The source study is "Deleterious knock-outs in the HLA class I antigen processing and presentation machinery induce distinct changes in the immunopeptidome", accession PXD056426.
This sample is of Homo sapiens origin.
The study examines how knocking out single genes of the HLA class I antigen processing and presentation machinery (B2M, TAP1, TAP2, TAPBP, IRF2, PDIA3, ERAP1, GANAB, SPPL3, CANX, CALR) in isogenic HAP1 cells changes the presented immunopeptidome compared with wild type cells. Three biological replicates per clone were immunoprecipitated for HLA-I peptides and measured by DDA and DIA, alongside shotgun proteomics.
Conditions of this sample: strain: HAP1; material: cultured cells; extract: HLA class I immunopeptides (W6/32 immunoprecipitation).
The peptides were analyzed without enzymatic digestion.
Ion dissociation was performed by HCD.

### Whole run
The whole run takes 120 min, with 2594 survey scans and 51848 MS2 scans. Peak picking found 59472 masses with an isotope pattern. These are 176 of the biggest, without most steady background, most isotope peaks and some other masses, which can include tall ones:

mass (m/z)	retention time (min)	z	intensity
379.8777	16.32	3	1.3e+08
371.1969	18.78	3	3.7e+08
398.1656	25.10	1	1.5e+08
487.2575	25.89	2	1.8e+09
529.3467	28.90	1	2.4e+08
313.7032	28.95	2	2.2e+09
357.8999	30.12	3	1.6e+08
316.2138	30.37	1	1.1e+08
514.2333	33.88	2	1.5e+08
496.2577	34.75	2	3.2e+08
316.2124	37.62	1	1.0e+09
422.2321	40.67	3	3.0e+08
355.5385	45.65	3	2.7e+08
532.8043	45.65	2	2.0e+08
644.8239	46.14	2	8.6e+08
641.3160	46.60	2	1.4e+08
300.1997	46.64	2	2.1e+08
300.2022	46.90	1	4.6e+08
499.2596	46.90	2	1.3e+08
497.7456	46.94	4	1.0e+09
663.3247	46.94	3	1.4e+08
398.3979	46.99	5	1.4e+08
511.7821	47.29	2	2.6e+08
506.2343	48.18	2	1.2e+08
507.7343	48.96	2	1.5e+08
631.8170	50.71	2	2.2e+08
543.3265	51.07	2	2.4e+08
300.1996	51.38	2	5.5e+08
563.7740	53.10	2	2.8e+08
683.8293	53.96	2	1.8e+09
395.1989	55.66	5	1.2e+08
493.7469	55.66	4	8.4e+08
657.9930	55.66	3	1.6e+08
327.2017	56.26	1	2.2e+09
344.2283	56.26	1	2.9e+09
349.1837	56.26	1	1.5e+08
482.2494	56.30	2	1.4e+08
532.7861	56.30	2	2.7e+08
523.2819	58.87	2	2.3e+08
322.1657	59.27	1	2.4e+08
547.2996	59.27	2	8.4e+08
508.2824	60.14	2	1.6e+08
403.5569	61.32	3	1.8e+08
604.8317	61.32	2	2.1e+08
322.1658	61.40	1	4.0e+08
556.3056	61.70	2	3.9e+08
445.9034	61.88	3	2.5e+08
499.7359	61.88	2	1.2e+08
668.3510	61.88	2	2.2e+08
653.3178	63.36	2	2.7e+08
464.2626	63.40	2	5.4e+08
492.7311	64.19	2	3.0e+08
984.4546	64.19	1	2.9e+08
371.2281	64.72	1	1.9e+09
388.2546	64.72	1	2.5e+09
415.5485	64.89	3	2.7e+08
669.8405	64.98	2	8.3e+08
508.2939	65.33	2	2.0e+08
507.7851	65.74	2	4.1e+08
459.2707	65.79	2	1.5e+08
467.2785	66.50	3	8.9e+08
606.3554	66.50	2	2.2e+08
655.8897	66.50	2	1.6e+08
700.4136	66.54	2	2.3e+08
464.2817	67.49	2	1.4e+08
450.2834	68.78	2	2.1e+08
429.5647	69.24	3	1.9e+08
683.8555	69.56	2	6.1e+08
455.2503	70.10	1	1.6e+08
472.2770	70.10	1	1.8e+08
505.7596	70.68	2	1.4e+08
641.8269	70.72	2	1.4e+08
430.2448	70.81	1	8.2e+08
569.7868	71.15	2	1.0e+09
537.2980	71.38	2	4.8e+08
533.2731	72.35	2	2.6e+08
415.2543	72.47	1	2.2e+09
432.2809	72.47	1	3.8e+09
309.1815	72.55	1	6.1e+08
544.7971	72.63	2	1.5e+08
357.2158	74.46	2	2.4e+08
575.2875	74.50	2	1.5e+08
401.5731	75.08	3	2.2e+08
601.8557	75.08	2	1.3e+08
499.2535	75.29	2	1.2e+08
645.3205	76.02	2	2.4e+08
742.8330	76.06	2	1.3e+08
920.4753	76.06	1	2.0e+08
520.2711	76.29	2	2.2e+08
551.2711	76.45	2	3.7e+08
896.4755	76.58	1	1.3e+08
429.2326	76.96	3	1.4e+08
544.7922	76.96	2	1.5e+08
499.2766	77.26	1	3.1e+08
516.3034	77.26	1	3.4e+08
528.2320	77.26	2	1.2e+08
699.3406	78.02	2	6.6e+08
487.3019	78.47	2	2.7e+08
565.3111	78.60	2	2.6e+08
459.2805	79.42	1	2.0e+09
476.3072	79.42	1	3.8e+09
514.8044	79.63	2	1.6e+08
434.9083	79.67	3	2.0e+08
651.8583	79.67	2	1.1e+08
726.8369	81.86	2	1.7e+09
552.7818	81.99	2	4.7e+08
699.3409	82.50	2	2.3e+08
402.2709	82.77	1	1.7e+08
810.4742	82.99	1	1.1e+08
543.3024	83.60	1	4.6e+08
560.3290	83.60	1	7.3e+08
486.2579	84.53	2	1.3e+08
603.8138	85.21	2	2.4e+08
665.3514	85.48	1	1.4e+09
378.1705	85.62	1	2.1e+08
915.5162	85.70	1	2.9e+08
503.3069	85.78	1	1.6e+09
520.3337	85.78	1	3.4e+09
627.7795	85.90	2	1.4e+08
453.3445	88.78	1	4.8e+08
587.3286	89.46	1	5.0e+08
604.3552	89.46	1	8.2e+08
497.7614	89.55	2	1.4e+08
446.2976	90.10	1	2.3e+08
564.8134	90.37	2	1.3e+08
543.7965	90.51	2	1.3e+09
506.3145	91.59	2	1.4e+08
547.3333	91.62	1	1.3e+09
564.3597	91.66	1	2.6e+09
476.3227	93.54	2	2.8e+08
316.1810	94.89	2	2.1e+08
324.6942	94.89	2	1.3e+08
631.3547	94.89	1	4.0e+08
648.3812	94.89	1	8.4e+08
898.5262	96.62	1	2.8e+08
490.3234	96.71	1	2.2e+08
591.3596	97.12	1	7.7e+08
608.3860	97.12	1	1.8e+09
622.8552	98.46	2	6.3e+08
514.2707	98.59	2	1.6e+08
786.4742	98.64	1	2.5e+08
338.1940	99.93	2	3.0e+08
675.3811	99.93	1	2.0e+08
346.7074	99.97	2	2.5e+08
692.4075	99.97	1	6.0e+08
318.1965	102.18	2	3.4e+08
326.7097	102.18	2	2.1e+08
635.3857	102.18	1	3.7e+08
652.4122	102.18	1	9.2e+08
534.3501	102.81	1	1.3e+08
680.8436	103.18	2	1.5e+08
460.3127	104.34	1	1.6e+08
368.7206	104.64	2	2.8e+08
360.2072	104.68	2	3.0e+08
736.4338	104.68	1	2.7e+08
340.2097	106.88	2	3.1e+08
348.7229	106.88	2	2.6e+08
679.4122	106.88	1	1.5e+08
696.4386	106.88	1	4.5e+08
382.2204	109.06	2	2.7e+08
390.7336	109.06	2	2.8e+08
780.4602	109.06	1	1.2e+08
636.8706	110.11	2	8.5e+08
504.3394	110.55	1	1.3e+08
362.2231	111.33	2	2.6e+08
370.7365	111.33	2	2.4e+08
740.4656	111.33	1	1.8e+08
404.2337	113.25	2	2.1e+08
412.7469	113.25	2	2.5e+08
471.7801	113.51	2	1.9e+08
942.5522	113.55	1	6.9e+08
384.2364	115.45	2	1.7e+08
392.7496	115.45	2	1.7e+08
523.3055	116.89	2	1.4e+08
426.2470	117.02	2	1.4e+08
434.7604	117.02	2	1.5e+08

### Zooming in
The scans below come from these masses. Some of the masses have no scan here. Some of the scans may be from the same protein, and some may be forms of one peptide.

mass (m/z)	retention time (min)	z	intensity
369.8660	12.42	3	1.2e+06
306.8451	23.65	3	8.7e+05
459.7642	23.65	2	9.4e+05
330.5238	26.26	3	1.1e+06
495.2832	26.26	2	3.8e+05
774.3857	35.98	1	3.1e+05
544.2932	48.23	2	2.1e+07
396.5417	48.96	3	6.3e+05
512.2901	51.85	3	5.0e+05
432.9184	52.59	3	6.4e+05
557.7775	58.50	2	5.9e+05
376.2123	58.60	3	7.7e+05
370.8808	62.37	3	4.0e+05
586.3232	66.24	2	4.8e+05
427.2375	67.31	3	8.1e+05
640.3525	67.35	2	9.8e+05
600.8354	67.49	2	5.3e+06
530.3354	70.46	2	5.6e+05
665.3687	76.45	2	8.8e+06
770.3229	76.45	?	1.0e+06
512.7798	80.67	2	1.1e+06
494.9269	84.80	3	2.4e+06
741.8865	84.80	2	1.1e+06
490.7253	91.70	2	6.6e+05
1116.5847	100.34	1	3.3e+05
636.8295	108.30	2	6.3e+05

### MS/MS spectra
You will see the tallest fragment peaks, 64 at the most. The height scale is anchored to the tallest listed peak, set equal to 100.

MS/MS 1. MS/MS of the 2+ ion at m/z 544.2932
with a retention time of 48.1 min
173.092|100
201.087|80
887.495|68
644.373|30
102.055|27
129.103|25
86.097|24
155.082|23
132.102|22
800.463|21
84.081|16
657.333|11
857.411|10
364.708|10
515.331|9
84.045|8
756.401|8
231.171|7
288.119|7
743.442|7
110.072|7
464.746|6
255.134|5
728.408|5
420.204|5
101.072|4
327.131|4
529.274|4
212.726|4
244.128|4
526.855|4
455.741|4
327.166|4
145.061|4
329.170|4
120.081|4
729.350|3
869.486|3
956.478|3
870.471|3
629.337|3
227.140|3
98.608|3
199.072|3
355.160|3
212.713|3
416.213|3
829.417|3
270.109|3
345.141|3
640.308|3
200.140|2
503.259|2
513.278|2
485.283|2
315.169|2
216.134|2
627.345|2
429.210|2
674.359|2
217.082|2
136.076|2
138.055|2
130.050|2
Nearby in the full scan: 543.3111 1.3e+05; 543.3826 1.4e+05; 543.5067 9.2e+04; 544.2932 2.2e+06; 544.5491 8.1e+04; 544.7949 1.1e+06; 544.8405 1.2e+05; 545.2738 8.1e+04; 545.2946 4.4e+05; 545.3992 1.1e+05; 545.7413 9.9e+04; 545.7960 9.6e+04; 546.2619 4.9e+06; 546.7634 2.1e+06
Explained peaks: 132.102: y_1, 231.171: y_2, 515.331: y_4, 644.373: y_5, 743.442: y_6, 800.463: y_7, 887.495: y_8, 201.087: b_2, 288.119: b_3, 345.141: b_4, 729.350: b_7, 857.411: b_8, 429.210: b_8++, 956.478: b_9, 627.345: y_5-NH3, 869.486: y_8-H2O, 870.471: y_8-NH3, 270.109: b_3-H2O, 327.131: b_4-H2O, 420.204: b_8-H2O++, 173.092: a_2, 829.417: a_8, 145.061: int. SG, 199.072: int. ES-H2O, 217.082: int. ES, 244.128: int. SGV, 513.278: int. VERQ, 84.045: imm(E-H2O), 86.097: imm(L/I), 101.072: imm(Q), 102.055: imm(E)
Leading candidate: AESGVERQVL (confidence 99%)
Source protein: Proteasome subunit beta type-6 (PSMB6, P28072)

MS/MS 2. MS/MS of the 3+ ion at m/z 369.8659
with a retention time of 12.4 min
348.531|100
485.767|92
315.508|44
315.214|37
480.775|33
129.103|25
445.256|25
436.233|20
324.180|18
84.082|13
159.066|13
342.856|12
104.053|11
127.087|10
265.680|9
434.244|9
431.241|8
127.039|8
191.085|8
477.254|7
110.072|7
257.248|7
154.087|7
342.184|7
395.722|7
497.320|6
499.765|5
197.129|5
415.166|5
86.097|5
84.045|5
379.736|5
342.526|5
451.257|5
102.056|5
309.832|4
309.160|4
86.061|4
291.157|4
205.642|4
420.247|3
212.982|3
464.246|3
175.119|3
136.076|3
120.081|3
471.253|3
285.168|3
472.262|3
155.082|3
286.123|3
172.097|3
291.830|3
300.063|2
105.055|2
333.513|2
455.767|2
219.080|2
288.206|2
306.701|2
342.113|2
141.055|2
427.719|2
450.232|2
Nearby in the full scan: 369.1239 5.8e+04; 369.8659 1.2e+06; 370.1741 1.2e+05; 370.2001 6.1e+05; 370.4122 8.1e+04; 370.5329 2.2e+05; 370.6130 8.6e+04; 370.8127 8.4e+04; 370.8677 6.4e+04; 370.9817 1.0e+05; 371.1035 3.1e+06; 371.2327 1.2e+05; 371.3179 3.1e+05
Explained peaks: 315.214: y_5++, 379.736: y_6++, 445.256: y_7++, 480.775: y_8++, 219.080: b_2, 306.701: y_5-NH3++, 472.262: y_8-NH3++, 155.082: b_2-CH4SO, 286.123: b_3-CH4SO, 415.166: b_4-CH4SO, 191.085: a_2, 348.531: p-CH4SO+++, 84.045: imm(E-H2O), 84.082: imm(K-NH3), 102.056: imm(E), 104.053: imm(M), 105.055: imm(M) M+1
Leading candidate: M(+15.99)AMEKRRAV (confidence 80%) / other (confidence 20%)
Source protein: Outer kinetochore KNL1 complex subunit ZWINT (ZWINT, O95229), if the peptide is right

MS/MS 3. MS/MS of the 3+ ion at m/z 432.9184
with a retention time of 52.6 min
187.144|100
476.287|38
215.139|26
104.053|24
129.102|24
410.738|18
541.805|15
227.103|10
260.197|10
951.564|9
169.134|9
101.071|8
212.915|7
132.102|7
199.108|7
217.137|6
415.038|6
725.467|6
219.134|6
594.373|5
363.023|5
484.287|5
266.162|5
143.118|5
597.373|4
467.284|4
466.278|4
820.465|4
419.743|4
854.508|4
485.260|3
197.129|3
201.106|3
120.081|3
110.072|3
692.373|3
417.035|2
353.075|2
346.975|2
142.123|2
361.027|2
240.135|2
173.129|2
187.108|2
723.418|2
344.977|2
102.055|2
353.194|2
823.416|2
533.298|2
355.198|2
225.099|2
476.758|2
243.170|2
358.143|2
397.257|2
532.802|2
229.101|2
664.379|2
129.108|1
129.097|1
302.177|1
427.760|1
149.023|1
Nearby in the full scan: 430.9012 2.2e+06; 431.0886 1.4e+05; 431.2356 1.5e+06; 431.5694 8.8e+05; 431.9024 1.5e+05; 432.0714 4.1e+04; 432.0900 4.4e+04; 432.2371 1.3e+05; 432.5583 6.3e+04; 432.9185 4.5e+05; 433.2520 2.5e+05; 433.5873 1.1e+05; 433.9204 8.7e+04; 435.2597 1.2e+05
Explained peaks: 132.102: y_1, 260.197: y_2, 397.257: y_3, 484.287: y_4, 597.373: y_5, 725.467: y_6, 854.508: y_7, 427.760: y_7++, 951.564: y_8, 476.287: y_8++, 541.805: y_9++, 215.139: b_2, 243.170: y_2-NH3, 466.278: y_4-H2O, 467.284: y_8-H2O++, 532.802: y_9-H2O++, 533.298: y_9-NH3++, 197.129: b_2-H2O, 187.144: a_2, 199.108: int. PE-CO, 201.106: int. MP-CO, 225.099: int. SH, 227.103: int. PE, 229.101: int. MP, 266.162: int. HK, 353.194: int. SHK, 355.198: int. PEK, 358.143: int. MPE, 692.373: int. PEKLSH, 102.055: imm(E), 104.053: imm(M), 110.072: imm(H)
Leading candidate: TLMPEKLSHKL (confidence 99%)
Source protein: Small ribosomal subunit protein uS7m (MRPS7, Q9Y2R9)

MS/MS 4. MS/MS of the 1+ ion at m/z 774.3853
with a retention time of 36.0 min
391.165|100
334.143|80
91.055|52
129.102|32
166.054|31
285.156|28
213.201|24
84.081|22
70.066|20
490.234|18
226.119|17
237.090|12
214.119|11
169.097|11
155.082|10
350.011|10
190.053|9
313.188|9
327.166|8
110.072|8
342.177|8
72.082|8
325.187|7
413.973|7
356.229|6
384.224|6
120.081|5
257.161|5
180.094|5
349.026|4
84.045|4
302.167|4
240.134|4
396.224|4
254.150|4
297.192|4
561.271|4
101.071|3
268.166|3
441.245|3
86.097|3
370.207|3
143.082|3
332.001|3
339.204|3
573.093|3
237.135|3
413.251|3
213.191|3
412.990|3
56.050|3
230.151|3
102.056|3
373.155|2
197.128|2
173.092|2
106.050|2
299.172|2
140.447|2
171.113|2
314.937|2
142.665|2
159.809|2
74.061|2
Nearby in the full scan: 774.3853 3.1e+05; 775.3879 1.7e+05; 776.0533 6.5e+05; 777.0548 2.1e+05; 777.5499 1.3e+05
Explained peaks: 166.054: y_1, 237.090: y_2, 334.143: y_3, 391.165: y_4, 490.234: y_5, 561.271: y_6, 143.082: b_2, 214.119: b_3, 285.156: b_4, 384.224: b_5, 441.245: b_6, 102.056: y_1-CH4SO, 173.092: y_2-CH4SO, 327.166: y_4-CH4SO, 373.155: y_4-H2O, 257.161: a_4, 356.229: a_5, 413.251: a_6, 155.082: int. GP, 169.097: int. PA, 171.113: int. AV, 226.119: int. GPA, 254.150: int. VGP, 299.172: int. AAVG, 313.188: int. AAAV, 325.187: int. AVGP, 70.066: imm(P), 72.082: imm(V)
Leading candidate: AAAAVGPAM(+15.99) (confidence 99%)
Source protein: Activating signal cointegrator 1 complex subunit 2 (ASCC2, Q9H1I8)

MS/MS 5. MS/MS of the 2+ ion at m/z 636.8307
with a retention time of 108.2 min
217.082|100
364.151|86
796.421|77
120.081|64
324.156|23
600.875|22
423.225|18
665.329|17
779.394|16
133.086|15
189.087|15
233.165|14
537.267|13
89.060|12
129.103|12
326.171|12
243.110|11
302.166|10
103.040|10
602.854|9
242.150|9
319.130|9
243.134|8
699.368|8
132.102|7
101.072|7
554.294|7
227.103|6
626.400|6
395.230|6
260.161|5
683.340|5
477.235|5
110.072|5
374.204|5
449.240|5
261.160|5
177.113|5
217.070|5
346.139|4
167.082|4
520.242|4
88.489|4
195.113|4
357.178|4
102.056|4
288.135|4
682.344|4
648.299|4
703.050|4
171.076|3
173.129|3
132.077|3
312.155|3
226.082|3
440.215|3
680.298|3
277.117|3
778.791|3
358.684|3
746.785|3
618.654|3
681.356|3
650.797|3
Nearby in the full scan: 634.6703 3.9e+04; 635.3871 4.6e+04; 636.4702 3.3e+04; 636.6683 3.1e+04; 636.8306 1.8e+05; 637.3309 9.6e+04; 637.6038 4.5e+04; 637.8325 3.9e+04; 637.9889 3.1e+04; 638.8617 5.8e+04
Explained peaks: 132.102: y_1, 260.161: y_2, 374.204: y_3, 699.368: y_6, 796.421: y_7, 217.082: b_2, 364.151: b_3, 477.235: b_4, 242.150: y_2-H2O, 243.134: y_2-NH3, 357.178: y_3-NH3, 681.356: y_6-H2O, 682.344: y_6-NH3, 779.394: y_7-NH3, 346.139: b_3-H2O, 189.087: a_2, 449.240: a_4, 195.113: int. PP, 227.103: int. PE, 233.165: int. FL-CO, 243.110: int. NQ, 261.160: int. FL, 277.117: int. EF, 324.156: int. PPE, 326.171: int. PEV, 423.225: int. PPEV, 440.215: int. PEVN, 537.267: int. PPEVN, 665.329: int. PPEVNQ, 101.072: imm(Q), 102.056: imm(E), 120.081: imm(F)
Leading candidate: SEFLPPEVNQL (confidence 99%)
Source protein: Zinc finger protein 518A (ZNF518A, Q6AHZ1)

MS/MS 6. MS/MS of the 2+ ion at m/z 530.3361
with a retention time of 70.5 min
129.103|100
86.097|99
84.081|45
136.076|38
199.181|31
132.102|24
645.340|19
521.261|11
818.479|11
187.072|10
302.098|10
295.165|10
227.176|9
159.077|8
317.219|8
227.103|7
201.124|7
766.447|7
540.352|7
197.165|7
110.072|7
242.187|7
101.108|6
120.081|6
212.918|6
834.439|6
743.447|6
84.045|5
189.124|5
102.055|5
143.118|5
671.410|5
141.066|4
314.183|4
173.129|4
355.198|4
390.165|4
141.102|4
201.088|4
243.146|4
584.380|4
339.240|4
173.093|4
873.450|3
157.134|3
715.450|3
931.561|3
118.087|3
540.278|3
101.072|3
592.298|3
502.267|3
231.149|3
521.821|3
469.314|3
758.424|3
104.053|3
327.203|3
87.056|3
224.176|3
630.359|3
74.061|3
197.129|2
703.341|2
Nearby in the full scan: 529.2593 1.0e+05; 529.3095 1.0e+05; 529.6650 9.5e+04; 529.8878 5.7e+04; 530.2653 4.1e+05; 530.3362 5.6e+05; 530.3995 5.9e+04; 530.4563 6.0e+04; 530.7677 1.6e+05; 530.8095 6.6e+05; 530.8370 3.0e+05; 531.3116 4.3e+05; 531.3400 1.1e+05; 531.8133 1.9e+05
Explained peaks: 132.102: y_1, 189.124: y_2, 317.219: y_3, 584.380: y_6, 671.410: y_7, 818.479: y_8, 931.561: y_9, 242.187: b_2, 630.359: b_6, 743.447: b_7, 327.203: y_7-H2O++, 224.176: b_2-H2O, 101.108: a_1, 715.450: a_7, 521.821: p-NH3++, 339.240: int. PLK, 355.198: int. SGPL, 84.081: imm(K-NH3), 86.097: imm(L/I), 120.081: imm(F)
Leading candidate: KIFSGPLKGI (confidence 99%)
Source protein: Zinc phosphodiesterase ELAC protein 2 (ELAC2, Q9BQ52)

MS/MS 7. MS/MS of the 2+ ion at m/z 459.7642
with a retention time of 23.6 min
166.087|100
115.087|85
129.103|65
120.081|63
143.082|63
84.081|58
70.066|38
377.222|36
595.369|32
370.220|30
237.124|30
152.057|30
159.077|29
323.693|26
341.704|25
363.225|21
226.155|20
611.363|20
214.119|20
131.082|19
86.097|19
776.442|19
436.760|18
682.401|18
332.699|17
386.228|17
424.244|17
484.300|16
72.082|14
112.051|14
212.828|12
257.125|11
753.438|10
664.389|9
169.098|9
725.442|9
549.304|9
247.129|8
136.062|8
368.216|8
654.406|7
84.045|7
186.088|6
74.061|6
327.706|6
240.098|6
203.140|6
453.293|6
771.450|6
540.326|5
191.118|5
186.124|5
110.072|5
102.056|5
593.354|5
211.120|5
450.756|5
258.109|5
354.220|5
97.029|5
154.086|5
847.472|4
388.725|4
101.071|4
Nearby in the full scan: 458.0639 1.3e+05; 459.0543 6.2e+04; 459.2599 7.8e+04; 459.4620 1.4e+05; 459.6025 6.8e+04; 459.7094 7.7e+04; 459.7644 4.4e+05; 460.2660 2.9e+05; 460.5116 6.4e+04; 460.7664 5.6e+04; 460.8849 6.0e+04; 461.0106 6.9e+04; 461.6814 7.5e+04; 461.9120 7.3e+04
Explained peaks: 166.087: y_1, 237.124: y_2, 549.304: y_5, 776.442: y_7, 388.725: y_7++, 847.472: y_8, 424.244: y_8++, 143.082: b_2, 214.119: b_3, 370.220: b_4, 595.369: b_6, 682.401: b_7, 341.704: b_7++, 753.438: b_8, 377.222: b_8++, 664.389: b_7-H2O, 332.699: b_7-H2O++, 368.216: b_8-H2O++, 115.087: a_2, 186.124: a_3, 654.406: a_7, 725.442: a_8, 450.756: p-H2O++, 131.082: int. SA-CO, 159.077: int. SA, 226.155: int. PK, 453.293: int. ARPK, 70.066: imm(P), 84.081: imm(K-NH3), 120.081: imm(F)
Leading candidate: AAARPKSAF (confidence 99%)
Source protein: Melanoma-associated antigen D1 (MAGED1, Q9Y5V3)

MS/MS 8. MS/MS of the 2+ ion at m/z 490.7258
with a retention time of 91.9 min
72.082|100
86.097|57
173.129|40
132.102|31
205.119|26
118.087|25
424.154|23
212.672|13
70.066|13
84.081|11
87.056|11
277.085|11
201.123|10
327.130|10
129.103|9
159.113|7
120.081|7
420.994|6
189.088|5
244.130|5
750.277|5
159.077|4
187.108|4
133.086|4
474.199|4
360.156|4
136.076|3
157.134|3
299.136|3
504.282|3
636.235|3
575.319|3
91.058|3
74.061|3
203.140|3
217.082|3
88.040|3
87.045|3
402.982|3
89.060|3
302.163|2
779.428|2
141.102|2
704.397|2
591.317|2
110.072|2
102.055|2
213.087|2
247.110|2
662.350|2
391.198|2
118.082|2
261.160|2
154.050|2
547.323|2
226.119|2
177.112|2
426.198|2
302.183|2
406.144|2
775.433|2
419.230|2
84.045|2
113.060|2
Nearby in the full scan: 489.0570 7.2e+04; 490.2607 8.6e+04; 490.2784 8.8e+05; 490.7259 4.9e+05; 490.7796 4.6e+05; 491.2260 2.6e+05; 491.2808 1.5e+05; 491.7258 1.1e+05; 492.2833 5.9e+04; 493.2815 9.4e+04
Explained peaks: 132.102: y_1, 277.085: b_2, 424.154: b_3, 636.235: b_5, 750.277: b_6, 213.087: b_2-CH4SO, 360.156: b_3-CH4SO, 406.144: b_3-H2O, 327.130: int. PDN, 426.198: int. PDNV, 474.199: int. FPDN, 70.066: imm(P), 72.082: imm(V), 84.045: imm(E-H2O), 86.097: imm(L/I), 87.056: imm(N), 88.040: imm(D), 102.055: imm(E), 120.081: imm(F)
Leading candidate: M(+15.99)EFPDNVL (confidence 95%)
Source protein: Gametogenetin-binding protein 2 (GGNBP2, Q9H3C7)

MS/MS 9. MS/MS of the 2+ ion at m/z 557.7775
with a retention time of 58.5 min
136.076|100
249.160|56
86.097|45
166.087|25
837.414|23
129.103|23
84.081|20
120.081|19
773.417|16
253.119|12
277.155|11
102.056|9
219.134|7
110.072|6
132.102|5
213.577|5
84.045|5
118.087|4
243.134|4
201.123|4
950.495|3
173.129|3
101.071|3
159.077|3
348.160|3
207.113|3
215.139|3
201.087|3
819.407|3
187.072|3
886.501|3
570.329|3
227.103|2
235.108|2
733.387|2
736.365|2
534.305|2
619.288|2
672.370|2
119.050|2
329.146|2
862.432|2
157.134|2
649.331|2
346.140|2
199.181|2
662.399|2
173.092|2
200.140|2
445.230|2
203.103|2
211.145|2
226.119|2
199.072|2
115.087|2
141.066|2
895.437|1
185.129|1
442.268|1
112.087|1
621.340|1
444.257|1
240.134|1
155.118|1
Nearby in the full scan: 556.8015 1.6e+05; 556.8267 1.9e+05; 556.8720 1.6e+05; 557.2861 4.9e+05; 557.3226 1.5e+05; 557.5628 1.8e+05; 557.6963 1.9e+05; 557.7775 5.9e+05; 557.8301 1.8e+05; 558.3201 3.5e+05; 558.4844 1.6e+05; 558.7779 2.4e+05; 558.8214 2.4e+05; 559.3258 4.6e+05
Explained peaks: 166.087: y_1, 253.119: y_2, 442.268: b_4, 570.329: b_5, 733.387: b_6, 862.432: b_7, 235.108: y_2-H2O, 277.155: b_5-NH3++, 157.134: int. LA-CO, 173.092: int. AE-CO, 185.129: int. LA, 201.087: int. AE, 329.146: int. AEQ, 84.045: imm(E-H2O), 84.081: imm(K-NH3), 86.097: imm(L/I), 101.071: imm(Q), 102.056: imm(E), 120.081: imm(F), 136.076: imm(Y)
Leading candidate: KLAEQYESF (confidence 99%)
Source protein: Akirin-1 (AKIRIN1, Q9H9L7)
Probably co-isolated: YLTDRVM(+15.99)TV [z=2] - 118.087: y_1, 219.134: y_2, 621.340: y_5, 649.331: b_5, 736.365: y_6, 837.414: y_7, 895.437: b_7, 950.495: y_8

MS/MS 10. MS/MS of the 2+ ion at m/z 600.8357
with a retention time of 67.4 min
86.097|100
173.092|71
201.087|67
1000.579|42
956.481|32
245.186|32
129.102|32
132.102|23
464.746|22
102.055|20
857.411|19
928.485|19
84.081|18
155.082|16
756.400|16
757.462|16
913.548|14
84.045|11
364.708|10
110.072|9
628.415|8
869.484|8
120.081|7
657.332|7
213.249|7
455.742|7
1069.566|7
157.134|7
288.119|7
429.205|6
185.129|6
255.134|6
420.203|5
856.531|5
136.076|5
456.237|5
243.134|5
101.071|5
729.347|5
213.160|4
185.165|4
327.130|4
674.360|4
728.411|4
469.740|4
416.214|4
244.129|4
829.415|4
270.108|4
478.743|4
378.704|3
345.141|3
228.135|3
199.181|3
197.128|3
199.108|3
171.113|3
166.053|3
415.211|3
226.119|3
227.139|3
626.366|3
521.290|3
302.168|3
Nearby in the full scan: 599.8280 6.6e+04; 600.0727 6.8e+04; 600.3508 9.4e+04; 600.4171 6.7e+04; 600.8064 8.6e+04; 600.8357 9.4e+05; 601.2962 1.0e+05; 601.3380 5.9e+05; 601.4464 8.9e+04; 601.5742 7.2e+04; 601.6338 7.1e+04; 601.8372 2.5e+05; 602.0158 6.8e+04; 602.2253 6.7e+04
Against scan 1, this peptide measures about 113.09 Da heavier. Shared peaks include scan 1's b_2, b_3, b_4, b_7, b_8, b_8++, b_9 and y_1. Shifted by that mass: scan 1's y_4 to 628.415 (y_5 here), y_5 to 757.462 (y_6 here), y_6 to 856.531 (y_7 here), y_7 to 913.548 (y_8 here), y_8 to 1000.579 (y_9 here).
Explained peaks: 132.102: y_1, 245.186: y_2, 628.415: y_5, 757.462: y_6, 856.531: y_7, 913.548: y_8, 1000.579: y_9, 201.087: b_2, 288.119: b_3, 345.141: b_4, 729.347: b_7, 857.411: b_8, 429.205: b_8++, 956.481: b_9, 478.743: b_9++, 1069.566: b_10, 270.108: b_3-H2O, 327.130: b_4-H2O, 420.203: b_8-H2O++, 469.740: b_9-H2O++, 173.092: a_2, 829.415: a_8, 928.485: a_9, 185.165: int. VL-CO, 213.160: int. VL, 226.119: int. SGV-H2O, 228.135: int. QV, 244.129: int. SGV, 84.045: imm(E-H2O), 86.097: imm(L/I), 101.071: imm(Q), 102.055: imm(E)
Leading candidate: AESGVERQVLL (confidence 99%)
Source protein: Proteasome subunit beta type-6 (PSMB6, P28072)

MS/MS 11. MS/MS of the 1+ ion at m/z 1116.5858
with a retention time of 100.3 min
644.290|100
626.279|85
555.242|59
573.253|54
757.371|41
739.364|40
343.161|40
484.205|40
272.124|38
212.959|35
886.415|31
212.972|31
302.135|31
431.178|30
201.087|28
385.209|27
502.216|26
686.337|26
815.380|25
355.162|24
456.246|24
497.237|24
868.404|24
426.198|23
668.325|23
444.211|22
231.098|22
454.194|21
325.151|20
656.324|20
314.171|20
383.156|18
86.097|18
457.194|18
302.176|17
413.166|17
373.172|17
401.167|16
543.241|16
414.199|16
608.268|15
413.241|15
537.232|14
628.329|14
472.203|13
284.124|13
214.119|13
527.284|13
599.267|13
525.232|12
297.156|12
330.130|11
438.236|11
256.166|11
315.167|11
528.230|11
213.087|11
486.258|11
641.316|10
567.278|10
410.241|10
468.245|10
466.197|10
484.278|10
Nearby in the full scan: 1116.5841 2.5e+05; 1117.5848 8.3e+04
Explained peaks: 231.098: b_2, 302.135: b_3, 431.178: b_4, 502.216: b_5, 573.253: b_6, 644.290: b_7, 757.371: b_8, 886.415: b_9, 484.205: b_5-H2O, 555.242: b_6-H2O, 626.279: b_7-H2O, 739.364: b_8-H2O, 868.404: b_9-H2O, 201.087: int. EA, 214.119: int. AAA, 256.166: int. AAL, 272.124: int. AEA, 314.171: int. ALE, 330.130: int. EAE, 343.161: int. AEAA, 385.209: int. AALE, 401.167: int. EAEA, 413.241: int. ALEV, 86.097: imm(L/I)
Leading candidate: TEAEAAALEVL (confidence 99%)
Source protein: Outer kinetochore KNL1 complex subunit ZWINT (ZWINT, O95229)

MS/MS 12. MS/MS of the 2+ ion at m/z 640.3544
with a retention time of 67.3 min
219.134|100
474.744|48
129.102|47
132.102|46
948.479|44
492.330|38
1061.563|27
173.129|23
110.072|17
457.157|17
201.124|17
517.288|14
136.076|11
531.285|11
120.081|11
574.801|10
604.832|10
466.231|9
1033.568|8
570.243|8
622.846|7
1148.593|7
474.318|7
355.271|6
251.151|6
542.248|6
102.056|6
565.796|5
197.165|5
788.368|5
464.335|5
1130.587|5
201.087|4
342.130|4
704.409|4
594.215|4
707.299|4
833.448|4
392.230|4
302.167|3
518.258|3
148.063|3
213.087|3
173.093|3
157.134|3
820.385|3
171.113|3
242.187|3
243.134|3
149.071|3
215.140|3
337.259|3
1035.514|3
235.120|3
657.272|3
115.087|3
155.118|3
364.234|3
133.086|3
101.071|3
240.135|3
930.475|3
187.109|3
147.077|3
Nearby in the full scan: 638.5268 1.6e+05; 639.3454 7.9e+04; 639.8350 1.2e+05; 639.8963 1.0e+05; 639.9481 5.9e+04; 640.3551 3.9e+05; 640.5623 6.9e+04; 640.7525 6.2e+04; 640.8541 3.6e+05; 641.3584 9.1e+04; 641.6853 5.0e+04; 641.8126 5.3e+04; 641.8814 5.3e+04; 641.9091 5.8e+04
Explained peaks: 132.102: y_1, 219.134: y_2, 788.368: y_7, 242.187: b_2, 355.271: b_3, 492.330: b_4, 704.409: b_6, 833.448: b_7, 948.479: b_8, 474.744: b_8++, 1061.563: b_9, 531.285: b_9++, 1148.593: b_10, 574.801: b_10++, 201.124: y_2-H2O, 337.259: b_3-H2O, 474.318: b_4-H2O, 930.475: b_8-H2O, 466.231: b_8-NH3++, 1130.587: b_10-H2O, 565.796: b_10-H2O++, 464.335: a_4, 1033.568: a_9, 213.087: int. PD, 235.120: int. HP, 251.151: int. IH, 342.130: int. PDE, 364.234: int. LIH, 457.157: int. PDED, 570.243: int. PDEDI, 657.272: int. PDEDIS, 102.056: imm(E), 110.072: imm(H)
Leading candidate: KLIHPDEDISL (confidence 99%)
Source protein: BUB3-interacting and GLEBS motif-containing protein ZNF207 (ZNF207, O43670)

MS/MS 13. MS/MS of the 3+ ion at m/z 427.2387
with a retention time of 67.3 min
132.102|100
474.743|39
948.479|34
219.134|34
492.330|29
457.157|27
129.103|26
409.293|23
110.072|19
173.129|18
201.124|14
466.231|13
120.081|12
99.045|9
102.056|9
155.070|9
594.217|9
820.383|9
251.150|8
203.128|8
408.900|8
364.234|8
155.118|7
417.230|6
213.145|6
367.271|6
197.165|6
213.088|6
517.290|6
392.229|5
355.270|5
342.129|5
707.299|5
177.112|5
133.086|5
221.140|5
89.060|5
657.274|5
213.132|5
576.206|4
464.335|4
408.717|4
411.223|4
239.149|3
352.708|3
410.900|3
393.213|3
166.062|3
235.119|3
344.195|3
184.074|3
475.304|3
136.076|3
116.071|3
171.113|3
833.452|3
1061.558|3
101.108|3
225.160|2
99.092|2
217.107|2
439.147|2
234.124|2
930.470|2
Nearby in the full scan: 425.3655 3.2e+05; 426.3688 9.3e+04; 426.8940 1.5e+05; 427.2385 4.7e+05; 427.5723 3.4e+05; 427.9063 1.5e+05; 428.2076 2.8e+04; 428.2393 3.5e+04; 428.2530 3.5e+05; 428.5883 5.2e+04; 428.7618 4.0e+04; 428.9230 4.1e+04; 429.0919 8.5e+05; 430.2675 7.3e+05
Same neutral mass as scan 12, at another charge and at about the same time. Recurring here: that scan's b_3, b_4, b_7, b_8, b_8++, b_9, y_1 and y_2.
Explained peaks: 132.102: y_1, 219.134: y_2, 355.270: b_3, 492.330: b_4, 352.708: b_6++, 833.452: b_7, 417.230: b_7++, 948.479: b_8, 474.743: b_8++, 1061.558: b_9, 201.124: y_2-H2O, 225.160: b_2-NH3, 475.304: b_4-NH3, 344.195: b_6-NH3++, 408.717: b_7-NH3++, 930.470: b_8-H2O, 466.231: b_8-NH3++, 101.108: a_1, 464.335: a_4, 213.088: int. PD, 235.119: int. HP, 251.150: int. IH, 342.129: int. PDE, 364.234: int. LIH, 457.157: int. PDED, 657.274: int. PDEDIS, 102.056: imm(E), 110.072: imm(H)
Leading candidate: KLIHPDEDISL (confidence 99%)
Source protein: BUB3-interacting and GLEBS motif-containing protein ZNF207 (ZNF207, O43670)

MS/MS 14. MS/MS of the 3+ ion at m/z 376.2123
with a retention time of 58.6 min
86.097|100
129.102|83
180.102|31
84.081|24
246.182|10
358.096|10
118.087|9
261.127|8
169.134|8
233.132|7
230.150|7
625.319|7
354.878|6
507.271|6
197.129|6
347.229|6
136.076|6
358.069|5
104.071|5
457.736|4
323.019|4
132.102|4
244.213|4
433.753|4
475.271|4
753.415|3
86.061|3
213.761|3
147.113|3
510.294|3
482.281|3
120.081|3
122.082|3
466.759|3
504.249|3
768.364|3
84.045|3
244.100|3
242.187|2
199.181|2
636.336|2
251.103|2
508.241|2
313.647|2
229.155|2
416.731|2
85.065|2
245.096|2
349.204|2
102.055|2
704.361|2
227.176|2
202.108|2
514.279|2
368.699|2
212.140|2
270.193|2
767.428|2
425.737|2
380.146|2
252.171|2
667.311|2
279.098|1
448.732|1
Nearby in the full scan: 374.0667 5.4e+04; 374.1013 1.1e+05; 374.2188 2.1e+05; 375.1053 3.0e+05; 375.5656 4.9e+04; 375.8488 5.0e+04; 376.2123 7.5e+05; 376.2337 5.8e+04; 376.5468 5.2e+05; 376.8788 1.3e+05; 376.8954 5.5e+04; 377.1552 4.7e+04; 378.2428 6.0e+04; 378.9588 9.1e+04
Explained peaks: 118.087: y_1, 246.182: y_2, 347.229: y_3, 510.294: y_4, 625.319: y_5, 753.415: y_6, 433.753: y_7++, 507.271: y_8++, 261.127: b_2, 229.155: y_2-NH3, 368.699: y_6-NH3++, 475.271: y_8-CH4SO++, 197.129: b_2-CH4SO, 233.132: a_2, 354.878: p-CH4SO+++, 380.146: int. DYT, 504.249: int. M(+15.99)LKD, 508.241: int. KDYT, 84.081: imm(K-NH3), 86.097: imm(L/I), 136.076: imm(Y)
Leading candidate: LM(+15.99)LKDYTKV (confidence 99%)
Source protein: Melanoma-associated antigen D1 (MAGED1, Q9Y5V3)

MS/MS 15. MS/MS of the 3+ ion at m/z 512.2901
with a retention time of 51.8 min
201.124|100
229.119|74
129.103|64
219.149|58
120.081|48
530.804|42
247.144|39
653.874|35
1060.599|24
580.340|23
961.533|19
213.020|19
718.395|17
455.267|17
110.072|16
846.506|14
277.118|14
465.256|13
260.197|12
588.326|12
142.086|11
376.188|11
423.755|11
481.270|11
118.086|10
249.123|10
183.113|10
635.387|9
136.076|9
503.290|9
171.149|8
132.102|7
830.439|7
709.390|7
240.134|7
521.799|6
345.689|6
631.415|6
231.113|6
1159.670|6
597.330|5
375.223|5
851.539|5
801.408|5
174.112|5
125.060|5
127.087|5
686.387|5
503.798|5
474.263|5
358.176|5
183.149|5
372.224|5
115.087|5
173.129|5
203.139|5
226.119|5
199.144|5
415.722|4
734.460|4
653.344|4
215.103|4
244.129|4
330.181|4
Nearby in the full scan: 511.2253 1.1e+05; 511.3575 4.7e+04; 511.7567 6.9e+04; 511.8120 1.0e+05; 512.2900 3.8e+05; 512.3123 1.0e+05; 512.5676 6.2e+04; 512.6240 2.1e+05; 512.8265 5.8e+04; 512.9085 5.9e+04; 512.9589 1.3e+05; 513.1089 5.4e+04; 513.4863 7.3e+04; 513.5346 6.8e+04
Explained peaks: 132.102: y_1, 260.197: y_2, 375.223: y_3, 631.415: y_5, 846.506: y_7, 423.755: y_7++, 961.533: y_8, 481.270: y_8++, 1060.599: y_9, 530.804: y_9++, 1159.670: y_10, 580.340: y_10++, 653.874: y_11++, 718.395: y_12++, 229.119: b_2, 376.188: b_3, 521.799: y_9-H2O++, 709.390: y_12-H2O++, 358.176: b_3-H2O, 201.124: a_2, 171.149: int. VV-CO, 199.144: int. VV, 215.103: int. VD, 219.149: int. FV-CO, 244.129: int. KD, 247.144: int. FV, 249.123: int. EF-CO, 277.118: int. EF, 372.224: int. KKD, 120.081: imm(F)
Leading candidate: VEFVVDSQKKDKL (confidence 99%)
Source protein: Outer kinetochore KNL1 complex subunit ZWINT (ZWINT, O95229)

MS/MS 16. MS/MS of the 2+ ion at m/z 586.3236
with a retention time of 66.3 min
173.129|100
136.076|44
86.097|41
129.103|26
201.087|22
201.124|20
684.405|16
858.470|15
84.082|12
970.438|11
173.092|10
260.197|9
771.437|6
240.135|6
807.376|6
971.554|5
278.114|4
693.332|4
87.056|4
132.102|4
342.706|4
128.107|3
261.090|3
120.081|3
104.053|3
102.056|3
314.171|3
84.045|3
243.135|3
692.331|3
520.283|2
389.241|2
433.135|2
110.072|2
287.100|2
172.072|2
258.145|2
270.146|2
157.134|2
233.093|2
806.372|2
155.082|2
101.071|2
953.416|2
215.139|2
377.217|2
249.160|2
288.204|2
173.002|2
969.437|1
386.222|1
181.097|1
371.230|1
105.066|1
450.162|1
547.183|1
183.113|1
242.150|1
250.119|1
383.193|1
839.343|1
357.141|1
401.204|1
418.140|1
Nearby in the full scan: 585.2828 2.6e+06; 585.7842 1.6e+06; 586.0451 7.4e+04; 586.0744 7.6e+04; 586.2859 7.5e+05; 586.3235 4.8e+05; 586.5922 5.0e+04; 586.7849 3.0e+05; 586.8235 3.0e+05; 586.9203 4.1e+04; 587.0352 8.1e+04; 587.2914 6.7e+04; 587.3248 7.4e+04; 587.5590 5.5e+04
Explained peaks: 132.102: y_1, 288.204: y_2, 684.405: y_6, 342.706: y_6++, 771.437: y_7, 386.222: y_7++, 858.470: y_8, 971.554: y_9, 201.087: b_2, 314.171: b_3, 401.204: b_4, 377.217: y_7-H2O++, 383.193: b_4-H2O, 173.092: a_2, 84.045: imm(E-H2O), 86.097: imm(L/I), 102.056: imm(E)
Leading candidate: AEISSPAVERL (confidence 99%)
Source protein: Zinc phosphodiesterase ELAC protein 2 (ELAC2, Q9BQ52)

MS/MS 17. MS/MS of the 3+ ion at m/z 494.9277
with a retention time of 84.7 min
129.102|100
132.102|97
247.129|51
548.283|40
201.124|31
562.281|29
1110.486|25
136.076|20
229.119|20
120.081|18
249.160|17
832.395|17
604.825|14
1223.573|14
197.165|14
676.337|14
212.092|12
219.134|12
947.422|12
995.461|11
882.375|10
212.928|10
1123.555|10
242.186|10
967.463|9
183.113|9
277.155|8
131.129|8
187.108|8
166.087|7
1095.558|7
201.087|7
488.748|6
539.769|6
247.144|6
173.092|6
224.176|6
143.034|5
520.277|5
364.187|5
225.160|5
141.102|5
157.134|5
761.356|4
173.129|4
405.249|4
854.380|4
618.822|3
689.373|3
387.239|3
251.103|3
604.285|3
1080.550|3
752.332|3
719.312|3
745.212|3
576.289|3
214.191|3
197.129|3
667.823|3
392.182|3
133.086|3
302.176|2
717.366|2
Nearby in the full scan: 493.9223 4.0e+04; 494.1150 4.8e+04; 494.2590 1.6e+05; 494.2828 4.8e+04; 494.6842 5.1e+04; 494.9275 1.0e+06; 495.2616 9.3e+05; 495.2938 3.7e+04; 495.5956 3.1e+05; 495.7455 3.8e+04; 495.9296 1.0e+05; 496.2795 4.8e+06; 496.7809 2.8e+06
Explained peaks: 132.102: y_1, 247.129: y_2, 242.186: b_2, 405.249: b_3, 520.277: b_4, 488.748: b_9++, 1123.555: b_10, 562.281: b_10++, 618.822: b_11++, 676.337: b_12++, 229.119: y_2-H2O, 1223.573: y_11-H2O, 224.176: b_2-H2O, 225.160: b_2-NH3, 387.239: b_3-H2O, 667.823: b_12-NH3++, 214.191: a_2, 1095.558: a_10, 249.160: int. LY-CO, 277.155: int. LY, 392.182: int. LYD, 120.081: imm(F), 136.076: imm(Y)
Leading candidate: KLYDAGRDGFIDL (confidence 99%)
Source protein: EF-hand domain-containing protein D1 (EFHD1, Q9BUP0)

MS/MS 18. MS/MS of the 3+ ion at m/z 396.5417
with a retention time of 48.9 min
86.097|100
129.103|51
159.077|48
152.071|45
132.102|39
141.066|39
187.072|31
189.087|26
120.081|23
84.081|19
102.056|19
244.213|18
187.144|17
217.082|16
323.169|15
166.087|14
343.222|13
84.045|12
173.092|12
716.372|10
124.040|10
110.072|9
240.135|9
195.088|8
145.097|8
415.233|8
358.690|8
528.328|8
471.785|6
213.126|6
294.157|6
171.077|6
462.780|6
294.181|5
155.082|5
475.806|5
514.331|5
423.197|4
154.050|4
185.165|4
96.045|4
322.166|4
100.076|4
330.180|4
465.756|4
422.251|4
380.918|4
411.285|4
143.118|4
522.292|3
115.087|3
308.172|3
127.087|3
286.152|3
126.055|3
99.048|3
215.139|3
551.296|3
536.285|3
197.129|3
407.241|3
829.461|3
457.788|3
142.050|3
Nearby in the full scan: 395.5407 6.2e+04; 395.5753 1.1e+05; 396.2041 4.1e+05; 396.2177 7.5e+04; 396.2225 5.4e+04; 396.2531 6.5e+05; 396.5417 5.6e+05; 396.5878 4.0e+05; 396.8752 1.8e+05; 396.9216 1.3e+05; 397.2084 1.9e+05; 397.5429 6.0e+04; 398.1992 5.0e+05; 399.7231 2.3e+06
Explained peaks: 166.087: y_1, 294.181: y_2, 522.292: y_4, 330.180: y_5++, 716.372: y_6, 358.690: y_6++, 829.461: y_7, 415.233: y_7++, 465.756: y_8++, 187.072: b_2, 159.077: a_2, 294.157: int. GHV, 308.172: int. IGH, 407.241: int. IGHV, 423.197: int. GHVE, 84.045: imm(E-H2O), 84.081: imm(K-NH3), 86.097: imm(L/I), 102.056: imm(E), 110.072: imm(H), 120.081: imm(F)
Leading candidate: GEATIGHVEKF (confidence 99%)
Source protein: Polycomb group RING finger protein 6 (PCGF6, Q9BYE7)

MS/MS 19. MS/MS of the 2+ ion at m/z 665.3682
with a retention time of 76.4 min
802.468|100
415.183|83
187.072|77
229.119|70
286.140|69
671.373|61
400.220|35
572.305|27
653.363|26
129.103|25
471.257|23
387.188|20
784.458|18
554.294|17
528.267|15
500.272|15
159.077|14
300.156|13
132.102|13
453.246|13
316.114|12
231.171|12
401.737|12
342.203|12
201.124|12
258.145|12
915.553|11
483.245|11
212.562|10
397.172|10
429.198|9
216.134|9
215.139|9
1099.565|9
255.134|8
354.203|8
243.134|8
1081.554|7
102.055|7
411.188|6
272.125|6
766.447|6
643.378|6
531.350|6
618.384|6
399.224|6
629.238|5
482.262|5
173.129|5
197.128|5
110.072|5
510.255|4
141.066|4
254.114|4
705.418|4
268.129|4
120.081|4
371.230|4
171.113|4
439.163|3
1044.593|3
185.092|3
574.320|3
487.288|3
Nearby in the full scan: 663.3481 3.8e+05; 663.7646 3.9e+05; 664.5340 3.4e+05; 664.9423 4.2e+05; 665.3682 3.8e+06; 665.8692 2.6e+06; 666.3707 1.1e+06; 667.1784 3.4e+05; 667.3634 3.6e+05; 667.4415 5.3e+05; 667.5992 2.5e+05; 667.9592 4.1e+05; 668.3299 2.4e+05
Explained peaks: 132.102: y_1, 231.171: y_2, 531.350: y_5, 618.384: y_6, 705.418: y_7, 802.468: y_8, 401.737: y_8++, 915.553: y_9, 1044.593: y_10, 187.072: b_2, 286.140: b_3, 415.183: b_4, 528.267: b_5, 1099.565: b_11, 784.458: y_8-H2O, 268.129: b_3-H2O, 397.172: b_4-H2O, 510.255: b_5-H2O, 1081.554: b_11-H2O, 159.077: a_2, 258.145: a_3, 387.188: a_4, 500.272: a_5, 173.129: int. TV-CO, 185.092: int. PS, 201.124: int. TV, 215.139: int. EI-CO, 216.134: int. SK, 229.119: int. EV, 243.134: int. EI, 254.114: int. PSS-H2O, 272.125: int. PSS, 342.203: int. VEI, 400.220: int. PSSK, 471.257: int. PSSKA, 572.305: int. PSSKAT, 102.055: imm(E)
Leading candidate: GEVEIPSSKATVL (confidence 99%)
Source protein: F-box-like/WD repeat-containing protein TBL1X (TBL1X, O60907)

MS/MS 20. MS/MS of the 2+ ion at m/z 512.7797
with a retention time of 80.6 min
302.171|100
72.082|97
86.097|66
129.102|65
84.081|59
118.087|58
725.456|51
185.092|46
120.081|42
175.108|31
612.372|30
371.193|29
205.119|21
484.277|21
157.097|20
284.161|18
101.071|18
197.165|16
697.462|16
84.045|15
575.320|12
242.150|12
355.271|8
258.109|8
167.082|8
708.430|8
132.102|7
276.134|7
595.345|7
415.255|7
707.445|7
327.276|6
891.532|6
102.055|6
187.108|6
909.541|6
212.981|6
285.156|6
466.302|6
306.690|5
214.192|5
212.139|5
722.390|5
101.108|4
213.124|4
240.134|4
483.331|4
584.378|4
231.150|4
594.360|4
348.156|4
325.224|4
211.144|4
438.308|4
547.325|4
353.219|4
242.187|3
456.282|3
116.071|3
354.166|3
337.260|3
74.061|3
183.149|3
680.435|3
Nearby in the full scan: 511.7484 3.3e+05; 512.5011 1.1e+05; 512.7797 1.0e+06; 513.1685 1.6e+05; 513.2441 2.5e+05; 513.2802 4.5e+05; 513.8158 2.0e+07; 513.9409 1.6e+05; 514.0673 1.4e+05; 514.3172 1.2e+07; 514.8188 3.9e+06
Explained peaks: 118.087: y_1, 175.108: y_2, 575.320: b_5, 722.390: b_6, 157.097: y_2-H2O, 285.156: y_3-H2O, 211.144: b_2-NH3, 101.108: a_1, 547.325: a_5, 348.156: int. AEF, 72.082: imm(V), 84.045: imm(E-H2O), 84.081: imm(K-NH3), 101.071: imm(Q), 102.055: imm(E), 120.081: imm(F)
Leading candidate: KVAEFFQGV (confidence 99%)
Source protein: Drebrin (DBN1, Q16643)

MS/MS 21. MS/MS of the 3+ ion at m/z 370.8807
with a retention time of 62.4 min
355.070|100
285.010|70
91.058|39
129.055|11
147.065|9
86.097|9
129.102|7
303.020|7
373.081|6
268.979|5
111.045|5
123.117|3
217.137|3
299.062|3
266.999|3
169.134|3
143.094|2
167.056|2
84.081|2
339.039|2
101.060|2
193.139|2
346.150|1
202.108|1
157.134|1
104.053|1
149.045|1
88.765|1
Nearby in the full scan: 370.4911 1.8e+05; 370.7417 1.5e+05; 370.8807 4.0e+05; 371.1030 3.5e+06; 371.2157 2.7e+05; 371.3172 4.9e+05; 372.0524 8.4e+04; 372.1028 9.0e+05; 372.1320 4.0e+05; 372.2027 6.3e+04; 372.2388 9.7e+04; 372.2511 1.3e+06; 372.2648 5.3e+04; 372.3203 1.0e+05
Explained peaks: 217.137: a_2, 84.081: imm(K-NH3), 86.097: imm(L/I), 104.053: imm(M)
Leading candidate: LMLKDYTKV (confidence 60%) / other (confidence 40%)
Source protein: Melanoma-associated antigen D1 (MAGED1, Q9Y5V3), if the peptide is right

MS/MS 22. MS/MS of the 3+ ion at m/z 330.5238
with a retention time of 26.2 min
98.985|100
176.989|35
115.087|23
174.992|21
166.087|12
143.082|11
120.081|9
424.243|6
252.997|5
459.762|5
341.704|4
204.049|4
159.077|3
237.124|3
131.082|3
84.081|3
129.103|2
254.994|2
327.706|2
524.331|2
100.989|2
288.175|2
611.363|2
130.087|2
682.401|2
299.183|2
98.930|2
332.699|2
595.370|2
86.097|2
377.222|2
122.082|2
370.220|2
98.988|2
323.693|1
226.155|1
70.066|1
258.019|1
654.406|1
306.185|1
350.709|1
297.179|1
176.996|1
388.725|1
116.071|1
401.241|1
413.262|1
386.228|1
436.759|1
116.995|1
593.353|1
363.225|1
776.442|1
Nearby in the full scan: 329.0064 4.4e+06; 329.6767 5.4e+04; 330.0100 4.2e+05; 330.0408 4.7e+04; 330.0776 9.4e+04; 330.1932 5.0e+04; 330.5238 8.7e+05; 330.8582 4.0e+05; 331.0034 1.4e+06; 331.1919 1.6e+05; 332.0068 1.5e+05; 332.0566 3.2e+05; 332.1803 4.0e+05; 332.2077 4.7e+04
Against scan 7, the neutral mass is about 71.04 Da heavier. Shared peaks include that scan's b_2, y_1, y_2, y_7, y_7++ and y_8++. Shifted by that mass, divided by the ion's charge: that scan's b_7++ to 377.222 (b_8++ here).
Explained peaks: 166.087: y_1, 237.124: y_2, 776.442: y_7, 388.725: y_7++, 424.243: y_8++, 459.762: y_9++, 143.082: b_2, 377.222: b_8++, 115.087: a_2, 299.183: int. AAR, 370.220: int. AAAR, 70.066: imm(P), 84.081: imm(K-NH3), 120.081: imm(F)
Leading candidate: AAAARPKSAF (confidence 99%)
Source protein: Melanoma-associated antigen D1 (MAGED1, Q9Y5V3)

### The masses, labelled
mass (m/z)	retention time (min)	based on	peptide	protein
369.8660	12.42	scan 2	M(+15.99)AMEKRRAV (uncertain)	ZWINT, if the peptide is right
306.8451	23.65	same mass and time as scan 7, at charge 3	AAARPKSAF	MAGED1
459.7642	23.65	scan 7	AAARPKSAF	MAGED1
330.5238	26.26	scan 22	AAAARPKSAF	MAGED1
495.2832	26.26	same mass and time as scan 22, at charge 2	AAAARPKSAF	MAGED1
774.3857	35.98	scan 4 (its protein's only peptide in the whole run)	AAAAVGPAM(+15.99)	ASCC2 (rests on one peptide)
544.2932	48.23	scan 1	AESGVERQVL	PSMB6
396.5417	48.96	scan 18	GEATIGHVEKF	PCGF6
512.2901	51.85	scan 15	VEFVVDSQKKDKL	ZWINT
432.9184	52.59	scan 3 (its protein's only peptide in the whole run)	TLMPEKLSHKL	MRPS7 (rests on one peptide)
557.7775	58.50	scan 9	KLAEQYESF	AKIRIN1
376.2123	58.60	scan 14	LM(+15.99)LKDYTKV	MAGED1
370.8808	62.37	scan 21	LMLKDYTKV (uncertain)	MAGED1, if the peptide is right
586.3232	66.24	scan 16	AEISSPAVERL	ELAC2
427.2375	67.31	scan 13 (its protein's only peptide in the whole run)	KLIHPDEDISL	ZNF207 (rests on one peptide)
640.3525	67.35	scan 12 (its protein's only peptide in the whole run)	KLIHPDEDISL	ZNF207 (rests on one peptide)
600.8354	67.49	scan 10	AESGVERQVLL	PSMB6
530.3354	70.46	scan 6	KIFSGPLKGI	ELAC2
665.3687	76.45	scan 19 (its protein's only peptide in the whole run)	GEVEIPSSKATVL	TBL1X (rests on one peptide)
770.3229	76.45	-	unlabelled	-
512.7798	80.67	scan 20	KVAEFFQGV	DBN1
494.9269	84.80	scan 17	KLYDAGRDGFIDL	EFHD1
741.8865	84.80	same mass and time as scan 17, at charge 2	KLYDAGRDGFIDL	EFHD1
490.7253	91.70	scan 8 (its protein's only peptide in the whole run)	M(+15.99)EFPDNVL	GGNBP2 (rests on one peptide)
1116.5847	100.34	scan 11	TEAEAAALEVL	ZWINT
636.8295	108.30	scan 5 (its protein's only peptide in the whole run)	SEFLPPEVNQL	ZNF518A (rests on one peptide)

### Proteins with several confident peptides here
- Scans 1 and 10: 2 peptides of Proteasome subunit beta type-6 (PSMB6, P28072). These scans cover residues 214-224 of its 239 residues.
- Scans 6 and 16: 2 peptides of Zinc phosphodiesterase ELAC protein 2 (ELAC2, Q9BQ52). These scans cover residues 152-161 and 614-624 of its 826 residues.
- Scans 7, 14 and 22: 3 peptides of Melanoma-associated antigen D1 (MAGED1, Q9Y5V3). These scans cover residues 69-78 and 482-490 of its 778 residues. Scan 21 may belong here too.
- Scans 11 and 15: 2 peptides of Outer kinetochore KNL1 complex subunit ZWINT (ZWINT, O95229). These scans cover residues 6-16 and 40-52 of its 277 residues. Scan 2 may belong here too.